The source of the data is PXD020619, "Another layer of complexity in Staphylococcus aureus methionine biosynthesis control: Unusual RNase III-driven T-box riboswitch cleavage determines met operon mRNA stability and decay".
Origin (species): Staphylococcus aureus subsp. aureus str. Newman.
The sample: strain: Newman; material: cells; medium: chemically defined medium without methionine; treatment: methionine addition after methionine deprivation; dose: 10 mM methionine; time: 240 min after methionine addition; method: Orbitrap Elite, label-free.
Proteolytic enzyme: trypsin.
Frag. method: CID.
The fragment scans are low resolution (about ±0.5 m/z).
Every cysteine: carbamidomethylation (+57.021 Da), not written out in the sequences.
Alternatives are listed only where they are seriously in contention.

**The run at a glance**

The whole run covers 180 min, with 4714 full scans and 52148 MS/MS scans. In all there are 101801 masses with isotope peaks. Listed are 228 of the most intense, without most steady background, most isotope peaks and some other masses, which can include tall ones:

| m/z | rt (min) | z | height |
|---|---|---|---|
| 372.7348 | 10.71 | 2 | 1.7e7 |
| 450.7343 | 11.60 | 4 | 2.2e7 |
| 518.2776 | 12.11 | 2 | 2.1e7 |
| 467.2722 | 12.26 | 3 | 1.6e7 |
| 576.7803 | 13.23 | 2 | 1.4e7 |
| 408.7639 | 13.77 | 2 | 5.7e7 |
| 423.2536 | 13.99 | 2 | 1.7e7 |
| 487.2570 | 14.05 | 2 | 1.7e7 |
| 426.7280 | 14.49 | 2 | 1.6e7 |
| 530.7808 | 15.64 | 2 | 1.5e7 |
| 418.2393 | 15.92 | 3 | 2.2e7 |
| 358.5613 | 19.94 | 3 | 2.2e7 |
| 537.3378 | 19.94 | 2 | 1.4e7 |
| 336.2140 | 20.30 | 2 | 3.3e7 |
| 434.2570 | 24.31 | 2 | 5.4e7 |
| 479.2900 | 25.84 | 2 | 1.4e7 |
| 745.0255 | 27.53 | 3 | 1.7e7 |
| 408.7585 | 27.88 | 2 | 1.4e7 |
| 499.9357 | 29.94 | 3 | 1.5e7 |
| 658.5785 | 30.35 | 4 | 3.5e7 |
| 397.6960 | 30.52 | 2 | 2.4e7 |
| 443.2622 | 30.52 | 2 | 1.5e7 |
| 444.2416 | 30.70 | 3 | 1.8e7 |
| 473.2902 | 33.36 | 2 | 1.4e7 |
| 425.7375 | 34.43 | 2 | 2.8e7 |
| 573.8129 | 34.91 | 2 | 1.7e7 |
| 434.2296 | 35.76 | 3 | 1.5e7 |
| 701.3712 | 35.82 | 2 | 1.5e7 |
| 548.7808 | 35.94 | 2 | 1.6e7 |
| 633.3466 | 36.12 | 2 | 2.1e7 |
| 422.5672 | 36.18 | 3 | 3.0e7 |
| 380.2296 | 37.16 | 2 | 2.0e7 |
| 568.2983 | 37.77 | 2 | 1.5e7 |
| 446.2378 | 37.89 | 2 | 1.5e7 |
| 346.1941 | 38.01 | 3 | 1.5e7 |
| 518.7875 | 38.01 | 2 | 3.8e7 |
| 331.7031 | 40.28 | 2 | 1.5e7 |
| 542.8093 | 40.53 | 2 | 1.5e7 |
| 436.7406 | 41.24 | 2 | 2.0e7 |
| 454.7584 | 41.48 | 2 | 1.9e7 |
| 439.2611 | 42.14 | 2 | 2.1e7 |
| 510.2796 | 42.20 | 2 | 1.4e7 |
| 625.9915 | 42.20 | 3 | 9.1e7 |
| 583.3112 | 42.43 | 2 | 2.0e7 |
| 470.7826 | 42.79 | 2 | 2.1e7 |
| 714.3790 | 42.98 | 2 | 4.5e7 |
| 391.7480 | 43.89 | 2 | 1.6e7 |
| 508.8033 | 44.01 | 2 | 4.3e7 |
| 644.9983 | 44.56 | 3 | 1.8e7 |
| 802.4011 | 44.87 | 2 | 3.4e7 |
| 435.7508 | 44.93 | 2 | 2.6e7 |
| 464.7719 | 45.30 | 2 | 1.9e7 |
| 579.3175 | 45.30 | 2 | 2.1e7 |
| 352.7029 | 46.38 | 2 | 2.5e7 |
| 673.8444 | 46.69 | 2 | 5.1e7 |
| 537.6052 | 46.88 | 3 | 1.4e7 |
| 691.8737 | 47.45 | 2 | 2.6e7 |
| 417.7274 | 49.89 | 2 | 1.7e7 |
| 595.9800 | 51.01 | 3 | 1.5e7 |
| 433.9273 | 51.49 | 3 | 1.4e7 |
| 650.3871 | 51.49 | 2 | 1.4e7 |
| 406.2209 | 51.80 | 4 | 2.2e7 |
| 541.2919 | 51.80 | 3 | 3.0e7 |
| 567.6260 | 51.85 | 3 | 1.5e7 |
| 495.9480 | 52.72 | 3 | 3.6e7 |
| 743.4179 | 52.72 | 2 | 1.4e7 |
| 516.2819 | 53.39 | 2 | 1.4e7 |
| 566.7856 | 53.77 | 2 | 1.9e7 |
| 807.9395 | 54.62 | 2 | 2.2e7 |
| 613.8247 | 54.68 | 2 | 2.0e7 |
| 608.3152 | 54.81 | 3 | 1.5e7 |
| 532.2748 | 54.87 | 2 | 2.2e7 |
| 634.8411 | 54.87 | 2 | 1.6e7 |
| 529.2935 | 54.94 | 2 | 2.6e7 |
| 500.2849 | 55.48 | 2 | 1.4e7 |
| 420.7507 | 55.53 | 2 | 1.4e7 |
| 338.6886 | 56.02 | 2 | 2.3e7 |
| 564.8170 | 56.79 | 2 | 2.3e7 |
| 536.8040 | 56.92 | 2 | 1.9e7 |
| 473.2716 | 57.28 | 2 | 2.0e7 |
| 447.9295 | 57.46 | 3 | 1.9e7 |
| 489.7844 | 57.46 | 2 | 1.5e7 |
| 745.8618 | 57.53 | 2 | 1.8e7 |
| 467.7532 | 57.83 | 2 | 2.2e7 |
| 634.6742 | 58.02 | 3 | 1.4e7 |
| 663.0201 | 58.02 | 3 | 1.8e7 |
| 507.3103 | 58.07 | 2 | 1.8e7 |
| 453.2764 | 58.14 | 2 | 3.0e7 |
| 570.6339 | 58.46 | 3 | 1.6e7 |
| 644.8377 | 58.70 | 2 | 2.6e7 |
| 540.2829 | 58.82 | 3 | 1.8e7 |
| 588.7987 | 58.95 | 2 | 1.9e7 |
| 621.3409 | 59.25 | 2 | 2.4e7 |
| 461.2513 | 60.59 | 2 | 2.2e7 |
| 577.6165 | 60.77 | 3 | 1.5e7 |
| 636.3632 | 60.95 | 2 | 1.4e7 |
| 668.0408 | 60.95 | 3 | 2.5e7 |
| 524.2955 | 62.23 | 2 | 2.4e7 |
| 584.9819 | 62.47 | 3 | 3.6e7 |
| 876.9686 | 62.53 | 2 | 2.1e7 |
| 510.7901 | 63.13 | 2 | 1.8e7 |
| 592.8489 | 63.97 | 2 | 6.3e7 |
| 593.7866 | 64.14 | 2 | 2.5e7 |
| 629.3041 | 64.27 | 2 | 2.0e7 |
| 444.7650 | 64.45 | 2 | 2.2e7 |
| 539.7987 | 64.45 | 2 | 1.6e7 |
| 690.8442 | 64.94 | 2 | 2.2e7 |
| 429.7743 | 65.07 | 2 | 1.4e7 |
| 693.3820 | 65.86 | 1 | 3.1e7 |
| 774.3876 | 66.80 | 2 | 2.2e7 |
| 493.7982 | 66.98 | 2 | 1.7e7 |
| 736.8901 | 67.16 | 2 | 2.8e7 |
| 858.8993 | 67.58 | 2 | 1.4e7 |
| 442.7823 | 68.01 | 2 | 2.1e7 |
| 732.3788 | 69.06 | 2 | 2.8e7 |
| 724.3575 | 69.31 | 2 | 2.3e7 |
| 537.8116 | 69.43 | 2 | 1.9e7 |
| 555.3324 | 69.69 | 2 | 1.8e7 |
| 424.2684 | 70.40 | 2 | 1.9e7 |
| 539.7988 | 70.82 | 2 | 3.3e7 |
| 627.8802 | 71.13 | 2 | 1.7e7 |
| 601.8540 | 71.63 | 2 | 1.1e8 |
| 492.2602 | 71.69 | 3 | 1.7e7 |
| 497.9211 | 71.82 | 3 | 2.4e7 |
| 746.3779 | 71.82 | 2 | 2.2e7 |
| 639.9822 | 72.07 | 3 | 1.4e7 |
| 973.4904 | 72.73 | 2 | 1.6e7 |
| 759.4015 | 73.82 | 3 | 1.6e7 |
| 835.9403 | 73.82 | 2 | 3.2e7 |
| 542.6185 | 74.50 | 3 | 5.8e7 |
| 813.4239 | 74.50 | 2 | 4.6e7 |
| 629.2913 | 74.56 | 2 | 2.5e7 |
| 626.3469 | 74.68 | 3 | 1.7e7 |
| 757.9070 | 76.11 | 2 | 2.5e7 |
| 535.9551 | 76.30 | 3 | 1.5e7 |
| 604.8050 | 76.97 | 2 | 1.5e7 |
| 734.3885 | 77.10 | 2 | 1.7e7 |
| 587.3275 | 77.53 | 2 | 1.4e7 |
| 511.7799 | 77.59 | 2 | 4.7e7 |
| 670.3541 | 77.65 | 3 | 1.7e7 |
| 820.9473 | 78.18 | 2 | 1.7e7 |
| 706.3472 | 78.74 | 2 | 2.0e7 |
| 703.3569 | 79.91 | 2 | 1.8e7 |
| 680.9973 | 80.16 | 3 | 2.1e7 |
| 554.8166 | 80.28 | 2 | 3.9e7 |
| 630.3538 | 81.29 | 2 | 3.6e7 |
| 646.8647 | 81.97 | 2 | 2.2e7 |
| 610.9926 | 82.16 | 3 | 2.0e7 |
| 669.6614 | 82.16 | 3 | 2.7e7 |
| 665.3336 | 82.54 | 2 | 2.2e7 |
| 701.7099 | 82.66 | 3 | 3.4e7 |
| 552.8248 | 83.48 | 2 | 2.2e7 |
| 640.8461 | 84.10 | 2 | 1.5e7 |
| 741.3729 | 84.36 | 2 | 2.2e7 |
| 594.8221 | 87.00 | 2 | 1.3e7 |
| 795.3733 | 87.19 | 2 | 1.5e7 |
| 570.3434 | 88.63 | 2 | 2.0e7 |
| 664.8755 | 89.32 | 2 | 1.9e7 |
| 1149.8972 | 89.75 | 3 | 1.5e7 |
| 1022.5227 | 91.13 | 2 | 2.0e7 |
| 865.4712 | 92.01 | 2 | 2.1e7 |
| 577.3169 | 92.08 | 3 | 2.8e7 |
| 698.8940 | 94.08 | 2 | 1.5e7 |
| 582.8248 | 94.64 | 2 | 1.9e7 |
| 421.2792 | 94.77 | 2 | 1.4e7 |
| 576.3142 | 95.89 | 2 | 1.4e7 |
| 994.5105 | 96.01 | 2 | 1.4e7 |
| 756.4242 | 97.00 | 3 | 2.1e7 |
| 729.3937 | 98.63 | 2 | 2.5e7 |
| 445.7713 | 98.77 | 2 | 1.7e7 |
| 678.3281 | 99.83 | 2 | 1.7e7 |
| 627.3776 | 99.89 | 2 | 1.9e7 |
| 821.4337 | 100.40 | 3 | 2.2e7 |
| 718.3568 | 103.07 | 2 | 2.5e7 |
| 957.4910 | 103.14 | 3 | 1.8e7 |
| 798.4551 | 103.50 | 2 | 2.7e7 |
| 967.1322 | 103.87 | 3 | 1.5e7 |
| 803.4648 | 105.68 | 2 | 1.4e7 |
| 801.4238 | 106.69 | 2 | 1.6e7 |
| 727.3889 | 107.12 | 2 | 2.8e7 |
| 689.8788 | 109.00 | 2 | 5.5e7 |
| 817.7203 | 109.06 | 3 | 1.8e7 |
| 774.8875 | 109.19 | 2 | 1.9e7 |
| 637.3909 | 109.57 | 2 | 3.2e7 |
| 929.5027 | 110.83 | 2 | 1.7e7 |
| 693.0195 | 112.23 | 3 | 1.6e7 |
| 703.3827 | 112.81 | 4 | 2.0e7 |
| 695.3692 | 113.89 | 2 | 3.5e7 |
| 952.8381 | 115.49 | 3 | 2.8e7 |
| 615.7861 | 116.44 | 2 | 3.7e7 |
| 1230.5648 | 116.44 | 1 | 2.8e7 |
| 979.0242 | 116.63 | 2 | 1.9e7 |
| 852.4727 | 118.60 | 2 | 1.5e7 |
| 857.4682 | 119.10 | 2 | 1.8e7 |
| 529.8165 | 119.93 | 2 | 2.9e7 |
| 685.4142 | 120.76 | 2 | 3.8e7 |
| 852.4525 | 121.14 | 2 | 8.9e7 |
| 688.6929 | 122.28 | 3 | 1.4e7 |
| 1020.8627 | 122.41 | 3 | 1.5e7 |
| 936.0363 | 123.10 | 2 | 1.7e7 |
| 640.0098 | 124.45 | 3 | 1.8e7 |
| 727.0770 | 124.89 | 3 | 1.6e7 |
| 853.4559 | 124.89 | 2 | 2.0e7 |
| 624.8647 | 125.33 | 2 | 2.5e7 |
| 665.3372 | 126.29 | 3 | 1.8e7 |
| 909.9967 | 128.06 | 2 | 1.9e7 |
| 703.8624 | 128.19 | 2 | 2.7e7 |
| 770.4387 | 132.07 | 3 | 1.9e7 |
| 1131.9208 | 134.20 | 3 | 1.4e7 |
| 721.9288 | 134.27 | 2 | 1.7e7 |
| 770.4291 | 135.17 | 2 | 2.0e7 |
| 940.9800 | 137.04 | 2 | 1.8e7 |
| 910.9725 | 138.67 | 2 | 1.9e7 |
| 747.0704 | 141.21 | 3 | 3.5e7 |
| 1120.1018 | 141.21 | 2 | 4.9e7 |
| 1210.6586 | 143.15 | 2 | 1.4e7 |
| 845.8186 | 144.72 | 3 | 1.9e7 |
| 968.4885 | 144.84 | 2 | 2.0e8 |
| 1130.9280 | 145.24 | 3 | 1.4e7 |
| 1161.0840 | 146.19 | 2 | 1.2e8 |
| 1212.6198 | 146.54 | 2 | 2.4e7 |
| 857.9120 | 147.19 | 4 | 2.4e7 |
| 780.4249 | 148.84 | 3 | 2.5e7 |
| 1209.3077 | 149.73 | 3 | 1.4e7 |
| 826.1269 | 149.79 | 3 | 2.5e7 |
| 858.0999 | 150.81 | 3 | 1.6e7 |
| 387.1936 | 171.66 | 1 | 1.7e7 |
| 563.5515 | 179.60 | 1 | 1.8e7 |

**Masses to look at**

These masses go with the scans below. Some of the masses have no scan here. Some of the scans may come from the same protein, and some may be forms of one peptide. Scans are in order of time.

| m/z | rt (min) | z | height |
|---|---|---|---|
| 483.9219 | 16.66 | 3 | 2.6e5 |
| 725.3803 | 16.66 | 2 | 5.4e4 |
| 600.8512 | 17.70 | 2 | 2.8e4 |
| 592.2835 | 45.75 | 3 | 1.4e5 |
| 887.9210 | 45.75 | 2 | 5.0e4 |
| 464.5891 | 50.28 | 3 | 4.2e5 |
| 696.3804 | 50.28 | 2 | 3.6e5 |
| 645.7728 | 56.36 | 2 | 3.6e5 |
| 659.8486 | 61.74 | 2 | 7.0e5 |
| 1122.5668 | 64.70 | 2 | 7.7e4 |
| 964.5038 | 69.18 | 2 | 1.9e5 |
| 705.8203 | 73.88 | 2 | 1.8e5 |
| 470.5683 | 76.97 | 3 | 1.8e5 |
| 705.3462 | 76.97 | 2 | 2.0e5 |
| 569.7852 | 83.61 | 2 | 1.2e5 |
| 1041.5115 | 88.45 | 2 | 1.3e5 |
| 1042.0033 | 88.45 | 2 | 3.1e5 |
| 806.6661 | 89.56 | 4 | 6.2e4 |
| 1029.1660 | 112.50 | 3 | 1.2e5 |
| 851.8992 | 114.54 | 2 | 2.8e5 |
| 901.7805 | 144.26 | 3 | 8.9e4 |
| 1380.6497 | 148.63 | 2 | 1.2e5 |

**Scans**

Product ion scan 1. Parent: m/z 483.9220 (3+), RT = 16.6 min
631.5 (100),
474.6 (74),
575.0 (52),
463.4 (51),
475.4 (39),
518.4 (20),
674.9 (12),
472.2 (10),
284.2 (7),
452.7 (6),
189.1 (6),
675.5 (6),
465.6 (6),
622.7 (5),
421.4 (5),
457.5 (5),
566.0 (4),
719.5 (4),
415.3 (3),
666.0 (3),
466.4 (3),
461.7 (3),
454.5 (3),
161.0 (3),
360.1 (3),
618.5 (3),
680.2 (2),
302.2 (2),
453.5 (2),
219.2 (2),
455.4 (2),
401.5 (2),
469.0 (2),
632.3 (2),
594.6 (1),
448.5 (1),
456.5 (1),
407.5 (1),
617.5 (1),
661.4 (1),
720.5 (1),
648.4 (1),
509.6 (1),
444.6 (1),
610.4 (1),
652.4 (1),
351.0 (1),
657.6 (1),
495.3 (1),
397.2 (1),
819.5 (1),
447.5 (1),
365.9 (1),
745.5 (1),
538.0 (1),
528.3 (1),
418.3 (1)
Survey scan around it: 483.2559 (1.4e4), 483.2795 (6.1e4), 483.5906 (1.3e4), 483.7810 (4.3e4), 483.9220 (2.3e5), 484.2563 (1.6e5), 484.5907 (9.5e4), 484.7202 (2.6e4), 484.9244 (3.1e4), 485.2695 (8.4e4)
Candidate sequences:
#1 TSLLMYNHTNKK [0.99]
Protein: ABC transporter, substrate-binding protein (NWMN_0173, A0A0H3KDN6)
Peak annotations: a2 = 161.0; b2 = 189.1; b3-H2O = 284.2; b3 = 302.2; b4 = 415.3; y7 2+ = 452.7; y8 2+ = 518.4; y9 2+ = 575.0; y10 2+ = 631.5; y11 2+ = 674.9

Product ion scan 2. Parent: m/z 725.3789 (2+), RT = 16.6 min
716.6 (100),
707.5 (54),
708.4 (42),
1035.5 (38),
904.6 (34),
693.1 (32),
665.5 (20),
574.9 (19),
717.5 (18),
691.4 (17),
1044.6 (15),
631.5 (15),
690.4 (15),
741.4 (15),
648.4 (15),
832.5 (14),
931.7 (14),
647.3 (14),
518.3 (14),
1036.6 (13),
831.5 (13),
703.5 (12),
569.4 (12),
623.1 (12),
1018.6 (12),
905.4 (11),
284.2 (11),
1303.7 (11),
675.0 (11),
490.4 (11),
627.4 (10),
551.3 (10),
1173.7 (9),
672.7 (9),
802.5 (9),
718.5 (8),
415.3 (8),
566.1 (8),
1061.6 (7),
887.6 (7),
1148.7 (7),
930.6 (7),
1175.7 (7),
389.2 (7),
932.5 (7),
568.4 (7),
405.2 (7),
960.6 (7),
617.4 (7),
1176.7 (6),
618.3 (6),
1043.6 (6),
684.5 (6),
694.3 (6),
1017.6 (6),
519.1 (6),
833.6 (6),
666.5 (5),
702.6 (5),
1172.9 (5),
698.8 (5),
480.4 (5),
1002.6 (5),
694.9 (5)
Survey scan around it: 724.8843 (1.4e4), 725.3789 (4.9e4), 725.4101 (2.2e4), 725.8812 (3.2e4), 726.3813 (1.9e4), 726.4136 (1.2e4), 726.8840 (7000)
The same neutral mass as scan 1, at another charge and at about the same time. The peaks in common include scan 1's b4, y9 2+, y10 2+ and y11 2+.
Candidate sequences:
#1 TSLLMYNHTNKK [0.99]
Protein: ABC transporter, substrate-binding protein (NWMN_0173, A0A0H3KDN6)
Peak annotations: b3-H2O = 284.2; y3 = 389.2; b4 = 415.3; y4 = 490.4; a5 or y8 2+ = 518.3; y9 2+ = 574.9; y5 = 627.4; y10 2+ = 631.5; y11 2+ = 675.0; b6-H2O = 691.4; prec-H2O 2+ = 716.6; y6 = 741.4; y7 = 904.6; y7 iso1 = 905.4; b8 = 960.6; y8-H2O = 1017.6; y8-NH3 = 1018.6; y8 = 1035.5; y8 iso1 = 1036.6; b9-H2O = 1043.6; b9-NH3 = 1044.6; b9 = 1061.6; y9 = 1148.7; b10 = 1175.7; b10 iso1 = 1176.7; b11 = 1303.7

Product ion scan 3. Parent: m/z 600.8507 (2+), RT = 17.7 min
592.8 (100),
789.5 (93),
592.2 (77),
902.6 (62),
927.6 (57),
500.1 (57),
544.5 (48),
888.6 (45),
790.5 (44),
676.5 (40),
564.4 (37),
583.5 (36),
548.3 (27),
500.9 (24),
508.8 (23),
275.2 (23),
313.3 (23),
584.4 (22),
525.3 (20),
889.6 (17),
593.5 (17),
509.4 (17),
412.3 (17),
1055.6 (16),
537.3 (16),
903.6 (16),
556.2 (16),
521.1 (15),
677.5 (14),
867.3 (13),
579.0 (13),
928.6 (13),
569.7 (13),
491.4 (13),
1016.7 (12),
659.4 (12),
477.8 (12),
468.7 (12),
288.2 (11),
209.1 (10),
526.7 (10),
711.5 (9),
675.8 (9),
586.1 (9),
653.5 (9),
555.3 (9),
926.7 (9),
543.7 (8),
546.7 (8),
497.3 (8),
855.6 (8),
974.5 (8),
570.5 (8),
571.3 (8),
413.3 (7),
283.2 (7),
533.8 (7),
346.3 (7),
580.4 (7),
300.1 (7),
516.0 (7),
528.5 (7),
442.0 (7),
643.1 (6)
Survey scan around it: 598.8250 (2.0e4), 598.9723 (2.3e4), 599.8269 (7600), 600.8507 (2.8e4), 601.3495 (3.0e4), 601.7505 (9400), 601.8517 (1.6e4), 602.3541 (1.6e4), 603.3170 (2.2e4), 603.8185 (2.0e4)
Candidate sequences:
#1 IAQVLQSDAKK [0.99]
Protein: ABC transporter, substrate-binding protein (NWMN_0173, A0A0H3KDN6)
Peak annotations: y2 = 275.2; b3 = 313.3; y3 = 346.3; b4 = 412.3; b5 = 525.3; y10 2+ = 544.5; y5 = 548.3; prec-H2O 2+ = 592.2; prec-NH3 2+ = 592.8; b6 = 653.5; y6-NH3 = 659.4; y6 = 676.5; y6 iso1 = 677.5; y7 = 789.5; y7 iso1 = 790.5; b8 = 855.6; y8 = 888.6; y8 iso1 = 889.6; y9 = 1016.7

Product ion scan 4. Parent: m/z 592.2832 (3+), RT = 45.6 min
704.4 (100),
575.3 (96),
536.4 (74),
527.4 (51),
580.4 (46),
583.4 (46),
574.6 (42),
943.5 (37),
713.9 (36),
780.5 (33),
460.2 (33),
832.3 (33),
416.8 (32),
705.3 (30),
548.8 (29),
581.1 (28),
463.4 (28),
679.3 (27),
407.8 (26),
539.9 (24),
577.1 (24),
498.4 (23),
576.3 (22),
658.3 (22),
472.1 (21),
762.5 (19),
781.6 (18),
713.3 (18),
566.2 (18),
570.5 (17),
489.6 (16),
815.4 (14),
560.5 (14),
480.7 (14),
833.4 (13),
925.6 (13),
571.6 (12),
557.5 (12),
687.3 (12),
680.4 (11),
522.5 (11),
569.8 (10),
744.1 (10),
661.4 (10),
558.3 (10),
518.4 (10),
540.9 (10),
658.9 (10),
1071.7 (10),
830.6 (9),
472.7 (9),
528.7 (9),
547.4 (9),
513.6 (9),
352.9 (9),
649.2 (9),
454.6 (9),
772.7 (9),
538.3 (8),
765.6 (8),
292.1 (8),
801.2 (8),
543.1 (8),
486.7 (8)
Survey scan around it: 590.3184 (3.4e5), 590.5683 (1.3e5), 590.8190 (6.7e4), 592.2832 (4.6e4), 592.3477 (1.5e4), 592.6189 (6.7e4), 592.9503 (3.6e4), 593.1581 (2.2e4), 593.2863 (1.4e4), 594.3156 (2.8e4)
Candidate sequences:
#1 LDHITVTYQEDGNNR [0.99]
Protein: ABC transporter, substrate-binding protein (NWMN_0173, A0A0H3KDN6)
Peak annotations: y6 2+ = 352.9; y7 2+ = 416.8; y4 = 460.2; y8 2+ = 498.4; b9-H2O 2+ = 527.4; b9 2+ = 536.4; y9 2+ = 548.8; y5 = 575.3; y5 iso1 = 576.3; b5 = 580.4; b11 2+ = 658.3; b6-H2O = 661.4; y6 = 704.4; b13 2+ = 744.1; b7-H2O = 762.5; b7 = 780.5; b7 iso1 = 781.6; b14 2+ = 801.2; y7-NH3 = 815.4; y7 = 832.3; y7 iso1 = 833.4; b8 = 943.5; b9 = 1071.7

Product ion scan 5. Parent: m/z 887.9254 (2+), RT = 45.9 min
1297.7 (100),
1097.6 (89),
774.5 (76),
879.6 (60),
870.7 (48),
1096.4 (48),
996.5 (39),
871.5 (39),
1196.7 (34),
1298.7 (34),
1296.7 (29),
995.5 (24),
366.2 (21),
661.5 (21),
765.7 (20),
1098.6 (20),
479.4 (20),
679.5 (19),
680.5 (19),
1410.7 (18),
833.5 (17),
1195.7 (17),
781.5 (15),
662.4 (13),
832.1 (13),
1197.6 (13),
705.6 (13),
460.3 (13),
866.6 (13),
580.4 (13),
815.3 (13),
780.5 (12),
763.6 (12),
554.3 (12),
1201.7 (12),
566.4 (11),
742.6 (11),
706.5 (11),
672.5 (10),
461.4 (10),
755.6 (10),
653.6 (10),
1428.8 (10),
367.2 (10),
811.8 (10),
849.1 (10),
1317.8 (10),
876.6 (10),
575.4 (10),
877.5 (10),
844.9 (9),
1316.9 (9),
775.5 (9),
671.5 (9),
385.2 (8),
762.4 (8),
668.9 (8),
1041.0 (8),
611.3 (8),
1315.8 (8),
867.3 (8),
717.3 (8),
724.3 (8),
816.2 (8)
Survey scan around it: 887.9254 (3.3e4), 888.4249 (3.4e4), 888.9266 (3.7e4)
Same neutral mass as scan 4, at another charge and at about the same time. Recurring here: that scan's b5, b7, y4 and y5.
Candidate sequences:
#1 LDHITVTYQEDGNNR [0.99]
Protein: ABC transporter, substrate-binding protein (NWMN_0173, A0A0H3KDN6)
Peak annotations: b3 = 366.2; y3-H2O = 385.2; y4 = 460.3; b4 = 479.4; y5 = 575.4; b5 = 580.4; b6-H2O = 661.5; b6 = 679.5; y12 2+ = 705.6; b7 = 780.5; y8 = 995.5; y9 = 1096.4; y10 = 1195.7; y11 = 1296.7; b11-H2O = 1297.7; b11-H2O iso1 = 1298.7; b11 = 1315.8

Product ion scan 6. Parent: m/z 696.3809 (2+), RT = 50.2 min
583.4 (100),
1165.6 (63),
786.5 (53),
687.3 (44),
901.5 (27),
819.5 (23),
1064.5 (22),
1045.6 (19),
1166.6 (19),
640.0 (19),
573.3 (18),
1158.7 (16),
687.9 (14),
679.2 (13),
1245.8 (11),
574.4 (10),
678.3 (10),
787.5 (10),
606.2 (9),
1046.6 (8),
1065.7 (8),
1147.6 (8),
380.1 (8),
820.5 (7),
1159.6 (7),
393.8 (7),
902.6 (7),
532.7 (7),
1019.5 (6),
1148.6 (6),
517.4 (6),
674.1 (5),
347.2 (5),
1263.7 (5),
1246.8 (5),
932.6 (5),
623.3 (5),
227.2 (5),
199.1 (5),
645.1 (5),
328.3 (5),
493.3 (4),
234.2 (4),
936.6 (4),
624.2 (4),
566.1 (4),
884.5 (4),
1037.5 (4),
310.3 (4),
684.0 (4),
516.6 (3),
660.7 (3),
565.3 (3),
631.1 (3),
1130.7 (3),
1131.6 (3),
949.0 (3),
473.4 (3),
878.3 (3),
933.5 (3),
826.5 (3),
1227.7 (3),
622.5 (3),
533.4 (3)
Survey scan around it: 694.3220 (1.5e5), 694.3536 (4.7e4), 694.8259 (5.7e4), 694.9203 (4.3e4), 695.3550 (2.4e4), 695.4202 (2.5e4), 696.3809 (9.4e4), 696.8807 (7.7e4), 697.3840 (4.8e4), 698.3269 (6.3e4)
Candidate sequences:
#1 LITYDGRPELSK [0.99]
Protein: ABC transporter, substrate-binding protein (NWMN_0173, A0A0H3KDN6)
Peak annotations: a2 = 199.1; b2 = 227.2; y2 = 234.2; b3-H2O = 310.3; b3 = 328.3; y3 = 347.2; y7 2+ = 393.8; b4-H2O = 473.4; y5 = 573.3; y10 2+ = 583.4; b5 = 606.2; y11 2+ = 640.0; prec-H2O 2+ = 687.3; y7 = 786.5; y7 iso1 = 787.5; b7 = 819.5; b7 iso1 = 820.5; y8-NH3 = 884.5; y8 = 901.5; y8 iso1 = 902.6; b9 = 1045.6; y9 = 1064.5; y9 iso1 = 1065.7; a10 = 1130.7; y10-H2O = 1147.6; b10 = 1158.7; b10 iso1 = 1159.6; y10 = 1165.6; y10 iso1 = 1166.6; b11-H2O = 1227.7; b11 = 1245.8; b11 iso1 = 1246.8

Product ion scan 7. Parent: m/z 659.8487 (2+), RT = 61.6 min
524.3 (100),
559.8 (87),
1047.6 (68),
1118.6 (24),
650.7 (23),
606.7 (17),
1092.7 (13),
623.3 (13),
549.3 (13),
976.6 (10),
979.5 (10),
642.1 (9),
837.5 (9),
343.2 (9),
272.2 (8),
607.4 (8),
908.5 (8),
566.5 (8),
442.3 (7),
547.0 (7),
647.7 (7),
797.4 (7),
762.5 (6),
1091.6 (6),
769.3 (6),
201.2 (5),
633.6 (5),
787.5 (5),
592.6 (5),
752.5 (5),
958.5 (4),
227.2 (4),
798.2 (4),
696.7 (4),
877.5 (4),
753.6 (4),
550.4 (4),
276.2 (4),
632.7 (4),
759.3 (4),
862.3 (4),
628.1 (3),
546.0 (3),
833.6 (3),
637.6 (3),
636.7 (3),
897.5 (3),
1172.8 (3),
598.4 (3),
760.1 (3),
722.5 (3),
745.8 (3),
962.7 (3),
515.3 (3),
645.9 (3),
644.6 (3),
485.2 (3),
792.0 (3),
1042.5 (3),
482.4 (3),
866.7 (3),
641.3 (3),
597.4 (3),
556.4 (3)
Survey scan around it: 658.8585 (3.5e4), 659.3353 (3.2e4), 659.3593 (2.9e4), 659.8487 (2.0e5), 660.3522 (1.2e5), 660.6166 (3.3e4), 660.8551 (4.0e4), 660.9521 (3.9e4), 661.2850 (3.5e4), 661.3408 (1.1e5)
Candidate sequences:
#1 SIAPYETDVPVK [0.99]
Protein: ABC transporter, substrate-binding protein (NWMN_0173, A0A0H3KDN6)
Peak annotations: b2 = 201.2; b3 = 272.2; y3 = 343.2; y4 = 442.3; y9 2+ = 524.3; y10 2+ = 559.8; y11-H2O 2+ = 607.4; y6-NH3 = 641.3; prec-H2O 2+ = 650.7; b7 = 762.5; y7 = 787.5; b8 = 877.5; b9-H2O = 958.5; b9 = 976.6; y9 = 1047.6; y10 = 1118.6; b11 = 1172.8

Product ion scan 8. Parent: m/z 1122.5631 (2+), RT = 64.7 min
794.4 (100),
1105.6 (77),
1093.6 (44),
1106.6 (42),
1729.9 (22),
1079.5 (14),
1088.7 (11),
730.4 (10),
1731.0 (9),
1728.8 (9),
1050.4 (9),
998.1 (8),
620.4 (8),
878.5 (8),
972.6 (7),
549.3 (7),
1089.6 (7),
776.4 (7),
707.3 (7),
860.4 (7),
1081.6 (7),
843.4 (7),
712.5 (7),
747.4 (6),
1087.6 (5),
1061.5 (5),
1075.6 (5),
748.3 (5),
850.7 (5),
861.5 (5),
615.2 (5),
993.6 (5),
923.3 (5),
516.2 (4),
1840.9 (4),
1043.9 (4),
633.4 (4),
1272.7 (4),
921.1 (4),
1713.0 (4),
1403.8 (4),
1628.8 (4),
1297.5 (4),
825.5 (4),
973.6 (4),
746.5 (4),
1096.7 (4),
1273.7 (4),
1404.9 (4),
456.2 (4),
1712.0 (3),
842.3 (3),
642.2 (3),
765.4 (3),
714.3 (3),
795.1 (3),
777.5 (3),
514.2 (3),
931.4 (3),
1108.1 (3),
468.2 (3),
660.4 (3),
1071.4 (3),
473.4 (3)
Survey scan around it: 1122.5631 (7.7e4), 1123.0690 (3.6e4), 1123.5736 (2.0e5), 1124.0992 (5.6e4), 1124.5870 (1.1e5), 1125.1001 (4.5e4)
Candidate sequences:
#1 SYHQPNDTTLDIELKDNIK [0.85]
Protein: ABC transporter, substrate-binding protein (NWMN_0173, A0A0H3KDN6)
Peak annotations: b4 = 516.2; y6-H2O = 712.5; y6 = 730.4; b7-NH3 = 825.5; y8 = 972.6; y8 iso1 = 973.6; y18 2+ = 1079.5; y9 = 1087.6; y15 = 1728.8

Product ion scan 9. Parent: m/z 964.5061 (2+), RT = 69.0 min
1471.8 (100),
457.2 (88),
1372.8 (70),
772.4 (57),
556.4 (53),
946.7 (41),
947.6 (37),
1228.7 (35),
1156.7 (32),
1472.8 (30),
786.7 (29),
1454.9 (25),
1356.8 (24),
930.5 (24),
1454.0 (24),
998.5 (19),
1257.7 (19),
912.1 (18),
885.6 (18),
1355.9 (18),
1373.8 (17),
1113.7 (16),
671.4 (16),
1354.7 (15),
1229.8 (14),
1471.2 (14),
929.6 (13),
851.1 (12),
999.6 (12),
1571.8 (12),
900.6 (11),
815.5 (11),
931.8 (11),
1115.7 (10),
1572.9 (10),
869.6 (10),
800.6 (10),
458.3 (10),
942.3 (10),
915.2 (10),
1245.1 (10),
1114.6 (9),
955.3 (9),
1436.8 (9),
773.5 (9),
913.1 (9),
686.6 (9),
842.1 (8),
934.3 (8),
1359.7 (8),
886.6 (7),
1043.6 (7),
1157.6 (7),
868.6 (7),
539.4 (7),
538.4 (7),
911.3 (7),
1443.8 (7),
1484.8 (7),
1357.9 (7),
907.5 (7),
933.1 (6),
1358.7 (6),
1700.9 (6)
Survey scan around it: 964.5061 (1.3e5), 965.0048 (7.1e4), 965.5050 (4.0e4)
Candidate sequences:
#1 NLESQKDDLITDVPVNK [0.99]
Protein: ABC transporter, substrate-binding protein (NWMN_0173, A0A0H3KDN6)
Peak annotations: y4 = 457.2; y4 iso1 = 458.3; y5-H2O = 538.4; y5-NH3 = 539.4; y5 = 556.4; y6 = 671.4; y7 = 772.4; y7 iso1 = 773.5; y14 2+ = 786.7; b7 = 815.5; y15-H2O 2+ = 842.1; y15 2+ = 851.1; y8-NH3 = 868.6; y8 = 885.6; y8 iso1 = 886.6; y16 2+ = 907.5; b8 = 930.5; y9 = 998.5; y9 iso1 = 999.6; b9 = 1043.6; y10 = 1113.7; y10 iso1 = 1114.6; b10 = 1156.7; b10 iso1 = 1157.6; y11 = 1228.7; y11 iso1 = 1229.8; b11 = 1257.7; b12-H2O = 1354.7; y12 = 1356.8; y12 iso1 = 1357.9; b12 = 1372.8; b12 iso1 = 1373.8; a13 = 1443.8; b13 = 1471.8; b13 iso1 = 1472.8; y13 = 1484.8; y14 = 1571.8; y14 iso1 = 1572.9; y15 = 1700.9

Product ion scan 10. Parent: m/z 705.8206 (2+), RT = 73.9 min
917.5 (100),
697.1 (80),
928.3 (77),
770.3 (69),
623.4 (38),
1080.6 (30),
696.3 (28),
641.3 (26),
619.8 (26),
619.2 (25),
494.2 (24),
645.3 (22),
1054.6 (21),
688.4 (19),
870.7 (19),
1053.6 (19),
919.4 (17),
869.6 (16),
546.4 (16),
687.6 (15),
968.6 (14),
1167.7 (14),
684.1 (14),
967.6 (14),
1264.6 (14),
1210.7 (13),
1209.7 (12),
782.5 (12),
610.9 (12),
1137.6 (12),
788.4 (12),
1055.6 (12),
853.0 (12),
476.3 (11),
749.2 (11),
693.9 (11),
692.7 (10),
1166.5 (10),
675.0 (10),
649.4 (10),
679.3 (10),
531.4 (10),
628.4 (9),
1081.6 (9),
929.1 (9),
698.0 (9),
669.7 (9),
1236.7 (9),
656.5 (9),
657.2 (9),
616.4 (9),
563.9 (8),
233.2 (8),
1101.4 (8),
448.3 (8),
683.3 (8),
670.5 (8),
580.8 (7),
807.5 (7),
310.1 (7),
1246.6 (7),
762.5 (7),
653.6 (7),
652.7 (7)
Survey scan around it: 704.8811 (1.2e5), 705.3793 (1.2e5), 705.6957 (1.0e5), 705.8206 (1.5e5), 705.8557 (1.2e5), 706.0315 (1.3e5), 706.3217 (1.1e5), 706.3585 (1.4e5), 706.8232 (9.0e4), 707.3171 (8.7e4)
Candidate sequences:
#1 GDTGYFFNQAYK [0.99]
Protein: ABC transporter, substrate-binding protein (NWMN_0173, A0A0H3KDN6)
Peak annotations: y2 = 310.1; b5-H2O = 476.3; b5 = 494.2; y10 2+ = 619.8; y5 = 623.4; b6 = 641.3; prec-H2O 2+ = 697.1; y6 = 770.3; b7 = 788.4; y7 = 917.5; y8 = 1080.6; y8 iso1 = 1081.6; b10 = 1101.4; y9 = 1137.6; b11-H2O = 1246.6; b11 = 1264.6

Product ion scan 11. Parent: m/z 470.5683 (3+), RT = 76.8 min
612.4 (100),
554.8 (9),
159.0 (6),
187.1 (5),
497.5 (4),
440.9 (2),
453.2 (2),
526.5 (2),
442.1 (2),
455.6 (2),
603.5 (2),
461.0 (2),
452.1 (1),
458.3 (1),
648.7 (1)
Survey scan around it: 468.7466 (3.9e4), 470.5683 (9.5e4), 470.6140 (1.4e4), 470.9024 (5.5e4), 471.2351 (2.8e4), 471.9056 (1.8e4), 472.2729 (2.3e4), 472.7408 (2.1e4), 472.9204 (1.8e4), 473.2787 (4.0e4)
Candidate sequences:
#1 SVDDIEGYLKDR [0.90]
Protein: ABC transporter, substrate-binding protein (NWMN_0173, A0A0H3KDN6)
Peak annotations: a2 = 159.0; b2 = 187.1; y7 2+ = 440.9; y8 2+ = 497.5; y9 2+ = 554.8; y10 2+ = 612.4

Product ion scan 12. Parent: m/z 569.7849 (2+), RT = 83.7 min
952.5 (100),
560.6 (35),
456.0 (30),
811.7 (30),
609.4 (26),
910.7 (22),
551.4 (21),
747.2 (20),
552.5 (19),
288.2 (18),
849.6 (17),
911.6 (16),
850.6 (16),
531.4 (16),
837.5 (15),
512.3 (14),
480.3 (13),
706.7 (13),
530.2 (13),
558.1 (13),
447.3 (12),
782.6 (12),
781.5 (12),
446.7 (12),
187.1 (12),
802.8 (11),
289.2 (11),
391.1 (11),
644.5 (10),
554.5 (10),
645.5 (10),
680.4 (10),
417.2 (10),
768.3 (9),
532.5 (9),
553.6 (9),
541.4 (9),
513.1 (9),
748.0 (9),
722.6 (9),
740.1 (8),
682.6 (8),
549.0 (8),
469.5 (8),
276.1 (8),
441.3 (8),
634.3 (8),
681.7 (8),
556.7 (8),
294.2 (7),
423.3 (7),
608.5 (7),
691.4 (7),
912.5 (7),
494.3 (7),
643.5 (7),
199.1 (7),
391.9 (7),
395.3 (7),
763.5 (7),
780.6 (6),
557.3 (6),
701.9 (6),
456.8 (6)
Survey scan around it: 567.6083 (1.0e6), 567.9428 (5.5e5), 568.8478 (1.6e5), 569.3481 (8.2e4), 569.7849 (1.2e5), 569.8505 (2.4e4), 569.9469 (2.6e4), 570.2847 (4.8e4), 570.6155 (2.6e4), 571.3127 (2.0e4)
Candidate sequences:
#1 SVDDIEGYLK [0.99]
Protein: ABC transporter, substrate-binding protein (NWMN_0173, A0A0H3KDN6)
Peak annotations: b2 = 187.1; b4 = 417.2; y3 = 423.3; y4 = 480.3; b5-H2O = 512.3; b5 = 530.2; prec-H2O 2+ = 560.6; y5 = 609.4; y6 = 722.6; y7 = 837.5; y8 = 952.5

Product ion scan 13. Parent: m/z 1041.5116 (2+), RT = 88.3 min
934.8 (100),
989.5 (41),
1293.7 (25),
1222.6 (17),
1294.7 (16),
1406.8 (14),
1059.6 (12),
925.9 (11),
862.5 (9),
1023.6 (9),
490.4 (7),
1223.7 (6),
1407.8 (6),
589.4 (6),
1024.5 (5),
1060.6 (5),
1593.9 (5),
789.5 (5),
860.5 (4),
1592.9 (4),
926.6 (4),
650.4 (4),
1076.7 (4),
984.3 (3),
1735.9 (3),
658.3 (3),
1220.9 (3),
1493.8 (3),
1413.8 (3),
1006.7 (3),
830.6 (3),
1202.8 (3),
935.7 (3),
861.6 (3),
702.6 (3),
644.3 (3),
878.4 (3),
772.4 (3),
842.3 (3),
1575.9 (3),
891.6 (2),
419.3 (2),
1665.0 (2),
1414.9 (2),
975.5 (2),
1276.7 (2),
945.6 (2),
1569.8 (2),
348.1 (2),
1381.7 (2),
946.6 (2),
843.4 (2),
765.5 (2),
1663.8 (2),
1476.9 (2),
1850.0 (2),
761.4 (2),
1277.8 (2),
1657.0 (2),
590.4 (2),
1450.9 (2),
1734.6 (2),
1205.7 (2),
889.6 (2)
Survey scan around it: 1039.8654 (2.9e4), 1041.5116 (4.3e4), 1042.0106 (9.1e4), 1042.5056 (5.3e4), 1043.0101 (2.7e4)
Candidate sequences:
#1 DVPNSYIAYNDQIVAANSK [0.99]
Protein: ABC transporter, substrate-binding protein (NWMN_0173, A0A0H3KDN6)
Peak annotations: y3 = 348.1; y4 = 419.3; y5 = 490.4; y6 = 589.4; y6 iso1 = 590.4; b6-H2O = 658.3; y7 = 702.6; b7-NH3 = 772.4; b7 = 789.5; y8 = 830.6; b8-H2O = 842.3; b8 = 860.5; b8 iso1 = 861.6; y17-H2O 2+ or y17-NH3 2+ = 925.9; y17 2+ = 934.8; y9 = 945.6; y18 2+ = 984.3; b9-NH3 = 1006.7; b9 = 1023.6; b9 iso1 = 1024.5; y10 = 1059.6; y10 iso1 = 1060.6; y11 = 1222.6; y11 iso1 = 1223.7; y12-NH3 = 1276.7; y12-NH3 iso1 = 1277.8; y12 = 1293.7; y12 iso1 = 1294.7; y13 = 1406.8; y13 iso1 = 1407.8; b13 = 1493.8; y14 = 1569.8; b14-NH3 = 1575.9; b14 = 1592.9; b14 iso1 = 1593.9; b15 = 1663.8; b15 iso1 = 1665.0; y17-H2O = 1850.0

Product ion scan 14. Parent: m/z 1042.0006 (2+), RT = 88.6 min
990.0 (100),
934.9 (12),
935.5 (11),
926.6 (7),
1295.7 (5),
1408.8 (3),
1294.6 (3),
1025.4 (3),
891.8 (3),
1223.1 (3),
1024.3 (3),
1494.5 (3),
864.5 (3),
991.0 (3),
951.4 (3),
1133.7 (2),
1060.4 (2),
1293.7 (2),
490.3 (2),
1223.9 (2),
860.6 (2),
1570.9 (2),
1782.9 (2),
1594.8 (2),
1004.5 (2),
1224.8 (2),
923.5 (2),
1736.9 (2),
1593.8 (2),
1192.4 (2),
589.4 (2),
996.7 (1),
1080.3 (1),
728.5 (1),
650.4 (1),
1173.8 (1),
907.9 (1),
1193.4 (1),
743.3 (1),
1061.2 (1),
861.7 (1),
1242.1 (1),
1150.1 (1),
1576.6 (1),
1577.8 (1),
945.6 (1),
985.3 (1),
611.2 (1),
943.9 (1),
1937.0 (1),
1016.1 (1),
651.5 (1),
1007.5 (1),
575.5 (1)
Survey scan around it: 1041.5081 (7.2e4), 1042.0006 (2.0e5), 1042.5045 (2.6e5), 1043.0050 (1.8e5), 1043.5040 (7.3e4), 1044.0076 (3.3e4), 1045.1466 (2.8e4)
Compared with scan 13, this peptide measures about 0.98 Da heavier. The peaks in common include that scan's b8, y5 and y17 2+.
Candidate sequences:
#1 DVPNSYIAYN(deam)DQIVAANSK [0.60]
#2 DVPN(deam)SYIAYNDQIVAANSK [0.15]
#3 DVPNSYIAYNDQ(deam)IVAANSK [0.05]
The fragments leave the site open.
Protein: ABC transporter, substrate-binding protein (NWMN_0173, A0A0H3KDN6), if the peptide is right
Peak annotations under the best match: y5 = 490.3; b8 = 860.6; b8 iso1 = 861.7; y17 2+ = 934.9; y10 = 1060.4; y10 iso1 = 1061.2; y12 = 1294.6; b13 = 1494.5

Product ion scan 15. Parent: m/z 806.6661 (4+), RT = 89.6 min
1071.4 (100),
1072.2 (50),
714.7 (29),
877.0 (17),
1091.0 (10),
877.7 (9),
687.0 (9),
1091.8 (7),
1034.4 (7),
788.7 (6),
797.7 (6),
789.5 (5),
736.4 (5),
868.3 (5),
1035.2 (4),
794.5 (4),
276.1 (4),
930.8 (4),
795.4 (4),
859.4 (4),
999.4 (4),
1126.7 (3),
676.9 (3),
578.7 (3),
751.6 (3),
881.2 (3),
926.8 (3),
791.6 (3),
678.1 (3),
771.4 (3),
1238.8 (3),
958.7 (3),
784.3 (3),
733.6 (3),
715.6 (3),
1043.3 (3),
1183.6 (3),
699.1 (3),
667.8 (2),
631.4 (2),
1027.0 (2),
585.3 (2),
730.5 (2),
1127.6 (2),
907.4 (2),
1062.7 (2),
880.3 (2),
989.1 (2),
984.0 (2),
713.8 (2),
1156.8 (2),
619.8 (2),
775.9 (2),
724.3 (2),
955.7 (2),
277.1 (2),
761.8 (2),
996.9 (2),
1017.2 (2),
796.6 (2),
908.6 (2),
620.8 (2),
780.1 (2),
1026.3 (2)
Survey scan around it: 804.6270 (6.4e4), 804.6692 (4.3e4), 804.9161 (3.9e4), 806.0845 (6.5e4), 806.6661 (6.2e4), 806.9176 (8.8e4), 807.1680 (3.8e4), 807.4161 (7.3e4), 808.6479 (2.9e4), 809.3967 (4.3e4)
Candidate sequences:
#1 NLESQKDDLITDVPVNKVQDIENNQNLK [0.99]
Protein: ABC transporter, substrate-binding protein (NWMN_0173, A0A0H3KDN6)
Peak annotations: b12 2+ = 687.0; y6 = 730.5; y7 = 859.4; y15 2+ = 877.0; y16 2+ = 926.8; y17 2+ = 984.0; y19 2+ = 1091.0; b20 2+ = 1126.7

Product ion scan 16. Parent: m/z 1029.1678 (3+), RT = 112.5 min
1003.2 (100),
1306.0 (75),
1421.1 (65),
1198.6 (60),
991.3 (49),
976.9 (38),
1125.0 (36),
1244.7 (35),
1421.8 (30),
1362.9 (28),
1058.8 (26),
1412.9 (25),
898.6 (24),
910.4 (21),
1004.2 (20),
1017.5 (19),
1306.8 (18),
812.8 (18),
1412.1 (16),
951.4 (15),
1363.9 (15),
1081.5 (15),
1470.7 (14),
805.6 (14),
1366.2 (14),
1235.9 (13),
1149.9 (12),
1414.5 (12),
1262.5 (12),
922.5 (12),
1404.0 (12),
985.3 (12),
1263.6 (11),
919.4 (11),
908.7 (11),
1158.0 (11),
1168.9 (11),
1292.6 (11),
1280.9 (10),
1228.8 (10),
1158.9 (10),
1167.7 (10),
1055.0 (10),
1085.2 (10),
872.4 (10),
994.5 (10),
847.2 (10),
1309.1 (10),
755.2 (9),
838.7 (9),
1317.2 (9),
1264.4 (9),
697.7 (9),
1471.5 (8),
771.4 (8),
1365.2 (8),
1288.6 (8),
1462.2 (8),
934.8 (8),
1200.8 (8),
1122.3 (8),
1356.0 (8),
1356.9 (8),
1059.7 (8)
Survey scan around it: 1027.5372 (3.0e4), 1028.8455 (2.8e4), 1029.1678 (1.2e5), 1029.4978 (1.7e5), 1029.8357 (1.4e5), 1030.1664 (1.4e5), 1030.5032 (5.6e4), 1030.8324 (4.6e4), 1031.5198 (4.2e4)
Candidate sequences:
#1 DGAINKGDYNNSNVDDLINQLNHTVDVK [0.99]
Protein: ABC transporter, substrate-binding protein (NWMN_0173, A0A0H3KDN6)
Peak annotations: b8 = 771.4; b16 2+ = 847.2; y27 3+ = 991.3; y20 2+ = 1158.0; y10 = 1167.7; y24 2+ = 1365.2; b26 2+ = 1421.1; y25 2+ = 1421.8

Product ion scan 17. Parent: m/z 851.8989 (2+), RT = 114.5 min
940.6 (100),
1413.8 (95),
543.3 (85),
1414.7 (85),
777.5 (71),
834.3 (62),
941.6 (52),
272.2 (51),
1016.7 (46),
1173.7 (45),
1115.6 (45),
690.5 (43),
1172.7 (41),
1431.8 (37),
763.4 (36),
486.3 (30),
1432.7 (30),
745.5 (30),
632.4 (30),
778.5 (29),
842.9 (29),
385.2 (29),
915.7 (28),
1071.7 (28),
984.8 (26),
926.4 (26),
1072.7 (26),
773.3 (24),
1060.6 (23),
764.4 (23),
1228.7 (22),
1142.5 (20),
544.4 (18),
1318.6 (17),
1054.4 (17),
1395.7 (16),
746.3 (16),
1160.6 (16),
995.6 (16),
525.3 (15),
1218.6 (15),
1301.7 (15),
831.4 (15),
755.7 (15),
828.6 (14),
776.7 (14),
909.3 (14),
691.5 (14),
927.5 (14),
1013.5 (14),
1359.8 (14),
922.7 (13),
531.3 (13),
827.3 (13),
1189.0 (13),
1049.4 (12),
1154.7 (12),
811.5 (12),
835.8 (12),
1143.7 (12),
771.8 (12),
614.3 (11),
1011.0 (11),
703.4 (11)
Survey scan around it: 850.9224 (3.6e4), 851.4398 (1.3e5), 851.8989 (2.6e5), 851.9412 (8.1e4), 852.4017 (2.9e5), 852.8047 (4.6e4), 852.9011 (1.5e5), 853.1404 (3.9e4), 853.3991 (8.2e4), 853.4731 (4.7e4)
Candidate sequences:
#1 SAWDATMYSFGTIPR [0.99]
Protein: ABC transporter, substrate-binding protein (NWMN_0173, A0A0H3KDN6)
Peak annotations: y2 = 272.2; y3 = 385.2; y4 = 486.3; b5 = 531.3; y5 = 543.3; y5 iso1 = 544.4; b6-H2O = 614.3; b6 = 632.4; y6 = 690.5; y6 iso1 = 691.5; b7-H2O = 745.5; b7-H2O iso1 = 746.3; b7 = 763.4; b7 iso1 = 764.4; y7 = 777.5; y7 iso1 = 778.5; prec-H2O 2+ = 842.9; b8 = 926.4; b8 iso1 = 927.5; y8 = 940.6; y8 iso1 = 941.6; b9-H2O = 995.6; b9 = 1013.5; y9 = 1071.7; b10-H2O = 1142.5; b10-H2O iso1 = 1143.7; y10-H2O = 1154.7; b10 = 1160.6; y10 = 1172.7; b12 = 1318.6; b13-H2O = 1413.8; b13-H2O iso1 = 1414.7; b13 = 1431.8; b13 iso1 = 1432.7

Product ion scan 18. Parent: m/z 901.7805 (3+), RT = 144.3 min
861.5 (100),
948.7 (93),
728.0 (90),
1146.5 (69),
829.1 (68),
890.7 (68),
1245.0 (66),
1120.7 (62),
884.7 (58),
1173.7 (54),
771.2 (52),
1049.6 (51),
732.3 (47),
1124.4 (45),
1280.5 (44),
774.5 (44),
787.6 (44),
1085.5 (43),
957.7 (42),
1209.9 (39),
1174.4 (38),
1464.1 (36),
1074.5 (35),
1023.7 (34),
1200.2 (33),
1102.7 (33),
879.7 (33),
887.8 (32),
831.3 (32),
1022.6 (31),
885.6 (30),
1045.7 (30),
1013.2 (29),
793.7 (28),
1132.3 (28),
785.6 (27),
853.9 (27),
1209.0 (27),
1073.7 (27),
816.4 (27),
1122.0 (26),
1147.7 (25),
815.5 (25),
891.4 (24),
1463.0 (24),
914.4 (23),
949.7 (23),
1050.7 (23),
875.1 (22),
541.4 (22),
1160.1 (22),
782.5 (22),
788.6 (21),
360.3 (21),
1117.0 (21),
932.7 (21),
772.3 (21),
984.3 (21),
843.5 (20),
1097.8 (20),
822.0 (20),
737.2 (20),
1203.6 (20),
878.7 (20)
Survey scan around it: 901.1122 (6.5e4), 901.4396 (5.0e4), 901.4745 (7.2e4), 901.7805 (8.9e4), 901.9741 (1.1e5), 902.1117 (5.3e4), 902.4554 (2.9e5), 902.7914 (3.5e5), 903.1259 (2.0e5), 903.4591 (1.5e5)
Candidate sequences: not identified

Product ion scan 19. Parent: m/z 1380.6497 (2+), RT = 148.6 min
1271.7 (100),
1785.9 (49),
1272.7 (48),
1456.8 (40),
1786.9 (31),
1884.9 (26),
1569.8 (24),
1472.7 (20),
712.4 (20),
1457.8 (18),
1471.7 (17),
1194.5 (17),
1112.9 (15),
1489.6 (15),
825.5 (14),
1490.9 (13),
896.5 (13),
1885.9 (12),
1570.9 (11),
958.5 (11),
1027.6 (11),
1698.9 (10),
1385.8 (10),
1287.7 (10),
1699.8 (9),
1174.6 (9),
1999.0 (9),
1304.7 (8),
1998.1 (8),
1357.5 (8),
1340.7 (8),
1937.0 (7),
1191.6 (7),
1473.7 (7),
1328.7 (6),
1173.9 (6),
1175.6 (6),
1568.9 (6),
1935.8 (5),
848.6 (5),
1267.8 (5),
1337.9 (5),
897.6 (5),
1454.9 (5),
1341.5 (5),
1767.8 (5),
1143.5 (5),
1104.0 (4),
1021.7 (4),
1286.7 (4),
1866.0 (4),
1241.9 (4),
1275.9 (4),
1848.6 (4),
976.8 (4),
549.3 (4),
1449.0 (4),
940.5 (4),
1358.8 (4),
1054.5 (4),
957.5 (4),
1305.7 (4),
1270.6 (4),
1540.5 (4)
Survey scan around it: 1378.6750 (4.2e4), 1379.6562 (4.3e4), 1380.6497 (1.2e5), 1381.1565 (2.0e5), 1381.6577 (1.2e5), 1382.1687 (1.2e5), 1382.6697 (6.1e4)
Candidate sequences:
#1 TNSAYPELVSELANPFMAIYDTDAK [0.90]
Protein: ABC transporter, substrate-binding protein (NWMN_0173, A0A0H3KDN6)
Peak annotations: y5 = 549.3; y6 = 712.4; y7 = 825.5; a8 = 848.6; y8 = 896.5; y8 iso1 = 897.6; b9-H2O = 957.5; b9-NH3 = 958.5; y9 = 1027.6; y20 2+ = 1112.9; y10 or b11-NH3 = 1174.6; b11 = 1191.6; y21 2+ = 1194.5; y11 = 1271.7; y11 iso1 = 1272.7; b12-H2O = 1286.7; b12-NH3 = 1287.7; b12 = 1304.7; b12 iso1 = 1305.7; b13-NH3 = 1358.8; y12 = 1385.8; y13 = 1456.8; y13 iso1 = 1457.8; b14-H2O = 1471.7; b14-NH3 = 1472.7; b14-NH3 iso1 = 1473.7; b15-H2O = 1568.9; y14 = 1569.8; y14 iso1 = 1570.9; y15 = 1698.9; y15 iso1 = 1699.8; y16-H2O = 1767.8; y16 = 1785.9; y16 iso1 = 1786.9; y17 = 1884.9; y17 iso1 = 1885.9; b18 = 1935.8; b18 iso1 = 1937.0; y18 = 1998.1; y18 iso1 = 1999.0

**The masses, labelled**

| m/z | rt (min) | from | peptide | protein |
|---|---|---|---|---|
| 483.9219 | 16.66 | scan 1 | TSLLMYNHTNKK | ABC transporter, substrate-binding protein (A0A0H3KDN6) |
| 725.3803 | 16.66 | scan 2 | TSLLMYNHTNKK | ABC transporter, substrate-binding protein (A0A0H3KDN6) |
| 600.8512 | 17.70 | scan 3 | IAQVLQSDAKK | ABC transporter, substrate-binding protein (A0A0H3KDN6) |
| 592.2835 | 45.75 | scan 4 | LDHITVTYQEDGNNR | ABC transporter, substrate-binding protein (A0A0H3KDN6) |
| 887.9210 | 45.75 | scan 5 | LDHITVTYQEDGNNR | ABC transporter, substrate-binding protein (A0A0H3KDN6) |
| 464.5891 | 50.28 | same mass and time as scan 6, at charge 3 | LITYDGRPELSK | ABC transporter, substrate-binding protein (A0A0H3KDN6) |
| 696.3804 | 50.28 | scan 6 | LITYDGRPELSK | ABC transporter, substrate-binding protein (A0A0H3KDN6) |
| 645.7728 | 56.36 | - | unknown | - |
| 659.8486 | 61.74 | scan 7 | SIAPYETDVPVK | ABC transporter, substrate-binding protein (A0A0H3KDN6) |
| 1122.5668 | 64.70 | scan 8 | SYHQPNDTTLDIELKDNIK | ABC transporter, substrate-binding protein (A0A0H3KDN6) |
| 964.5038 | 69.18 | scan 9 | NLESQKDDLITDVPVNK | ABC transporter, substrate-binding protein (A0A0H3KDN6) |
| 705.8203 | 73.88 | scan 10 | GDTGYFFNQAYK | ABC transporter, substrate-binding protein (A0A0H3KDN6) |
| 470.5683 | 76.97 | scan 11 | SVDDIEGYLKDR | ABC transporter, substrate-binding protein (A0A0H3KDN6) |
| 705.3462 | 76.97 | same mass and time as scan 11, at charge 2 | SVDDIEGYLKDR | ABC transporter, substrate-binding protein (A0A0H3KDN6) |
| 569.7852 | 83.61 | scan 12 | SVDDIEGYLK | ABC transporter, substrate-binding protein (A0A0H3KDN6) |
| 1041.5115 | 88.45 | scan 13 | DVPNSYIAYNDQIVAANSK | ABC transporter, substrate-binding protein (A0A0H3KDN6) |
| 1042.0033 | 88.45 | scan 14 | DVPNSYIAYN(deam)DQIVAANSK (uncertain) | ABC transporter, substrate-binding protein (A0A0H3KDN6), if the peptide is right |
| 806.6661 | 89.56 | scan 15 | NLESQKDDLITDVPVNKVQDIENNQNLK | ABC transporter, substrate-binding protein (A0A0H3KDN6) |
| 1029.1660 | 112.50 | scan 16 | DGAINKGDYNNSNVDDLINQLNHTVDVK | ABC transporter, substrate-binding protein (A0A0H3KDN6) |
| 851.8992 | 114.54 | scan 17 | SAWDATMYSFGTIPR | ABC transporter, substrate-binding protein (A0A0H3KDN6) |
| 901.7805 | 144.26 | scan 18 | unknown | - |
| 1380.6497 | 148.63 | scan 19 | TNSAYPELVSELANPFMAIYDTDAK | ABC transporter, substrate-binding protein (A0A0H3KDN6) |

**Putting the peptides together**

- Scans 1, 2, 3, 4, 5, 6, 7, 8, 9, 10, 11, 12, 13, 15, 16, 17 and 19: 15 peptides of ABC transporter, substrate-binding protein (NWMN_0173, A0A0H3KDN6). These scans cover residues 39-50, 73-91, 137-161, 200-214, 217-244, 253-264, 337-359, 368-406, 408-435 and 451-469 of its 491 residues. Scan 14 may belong here too.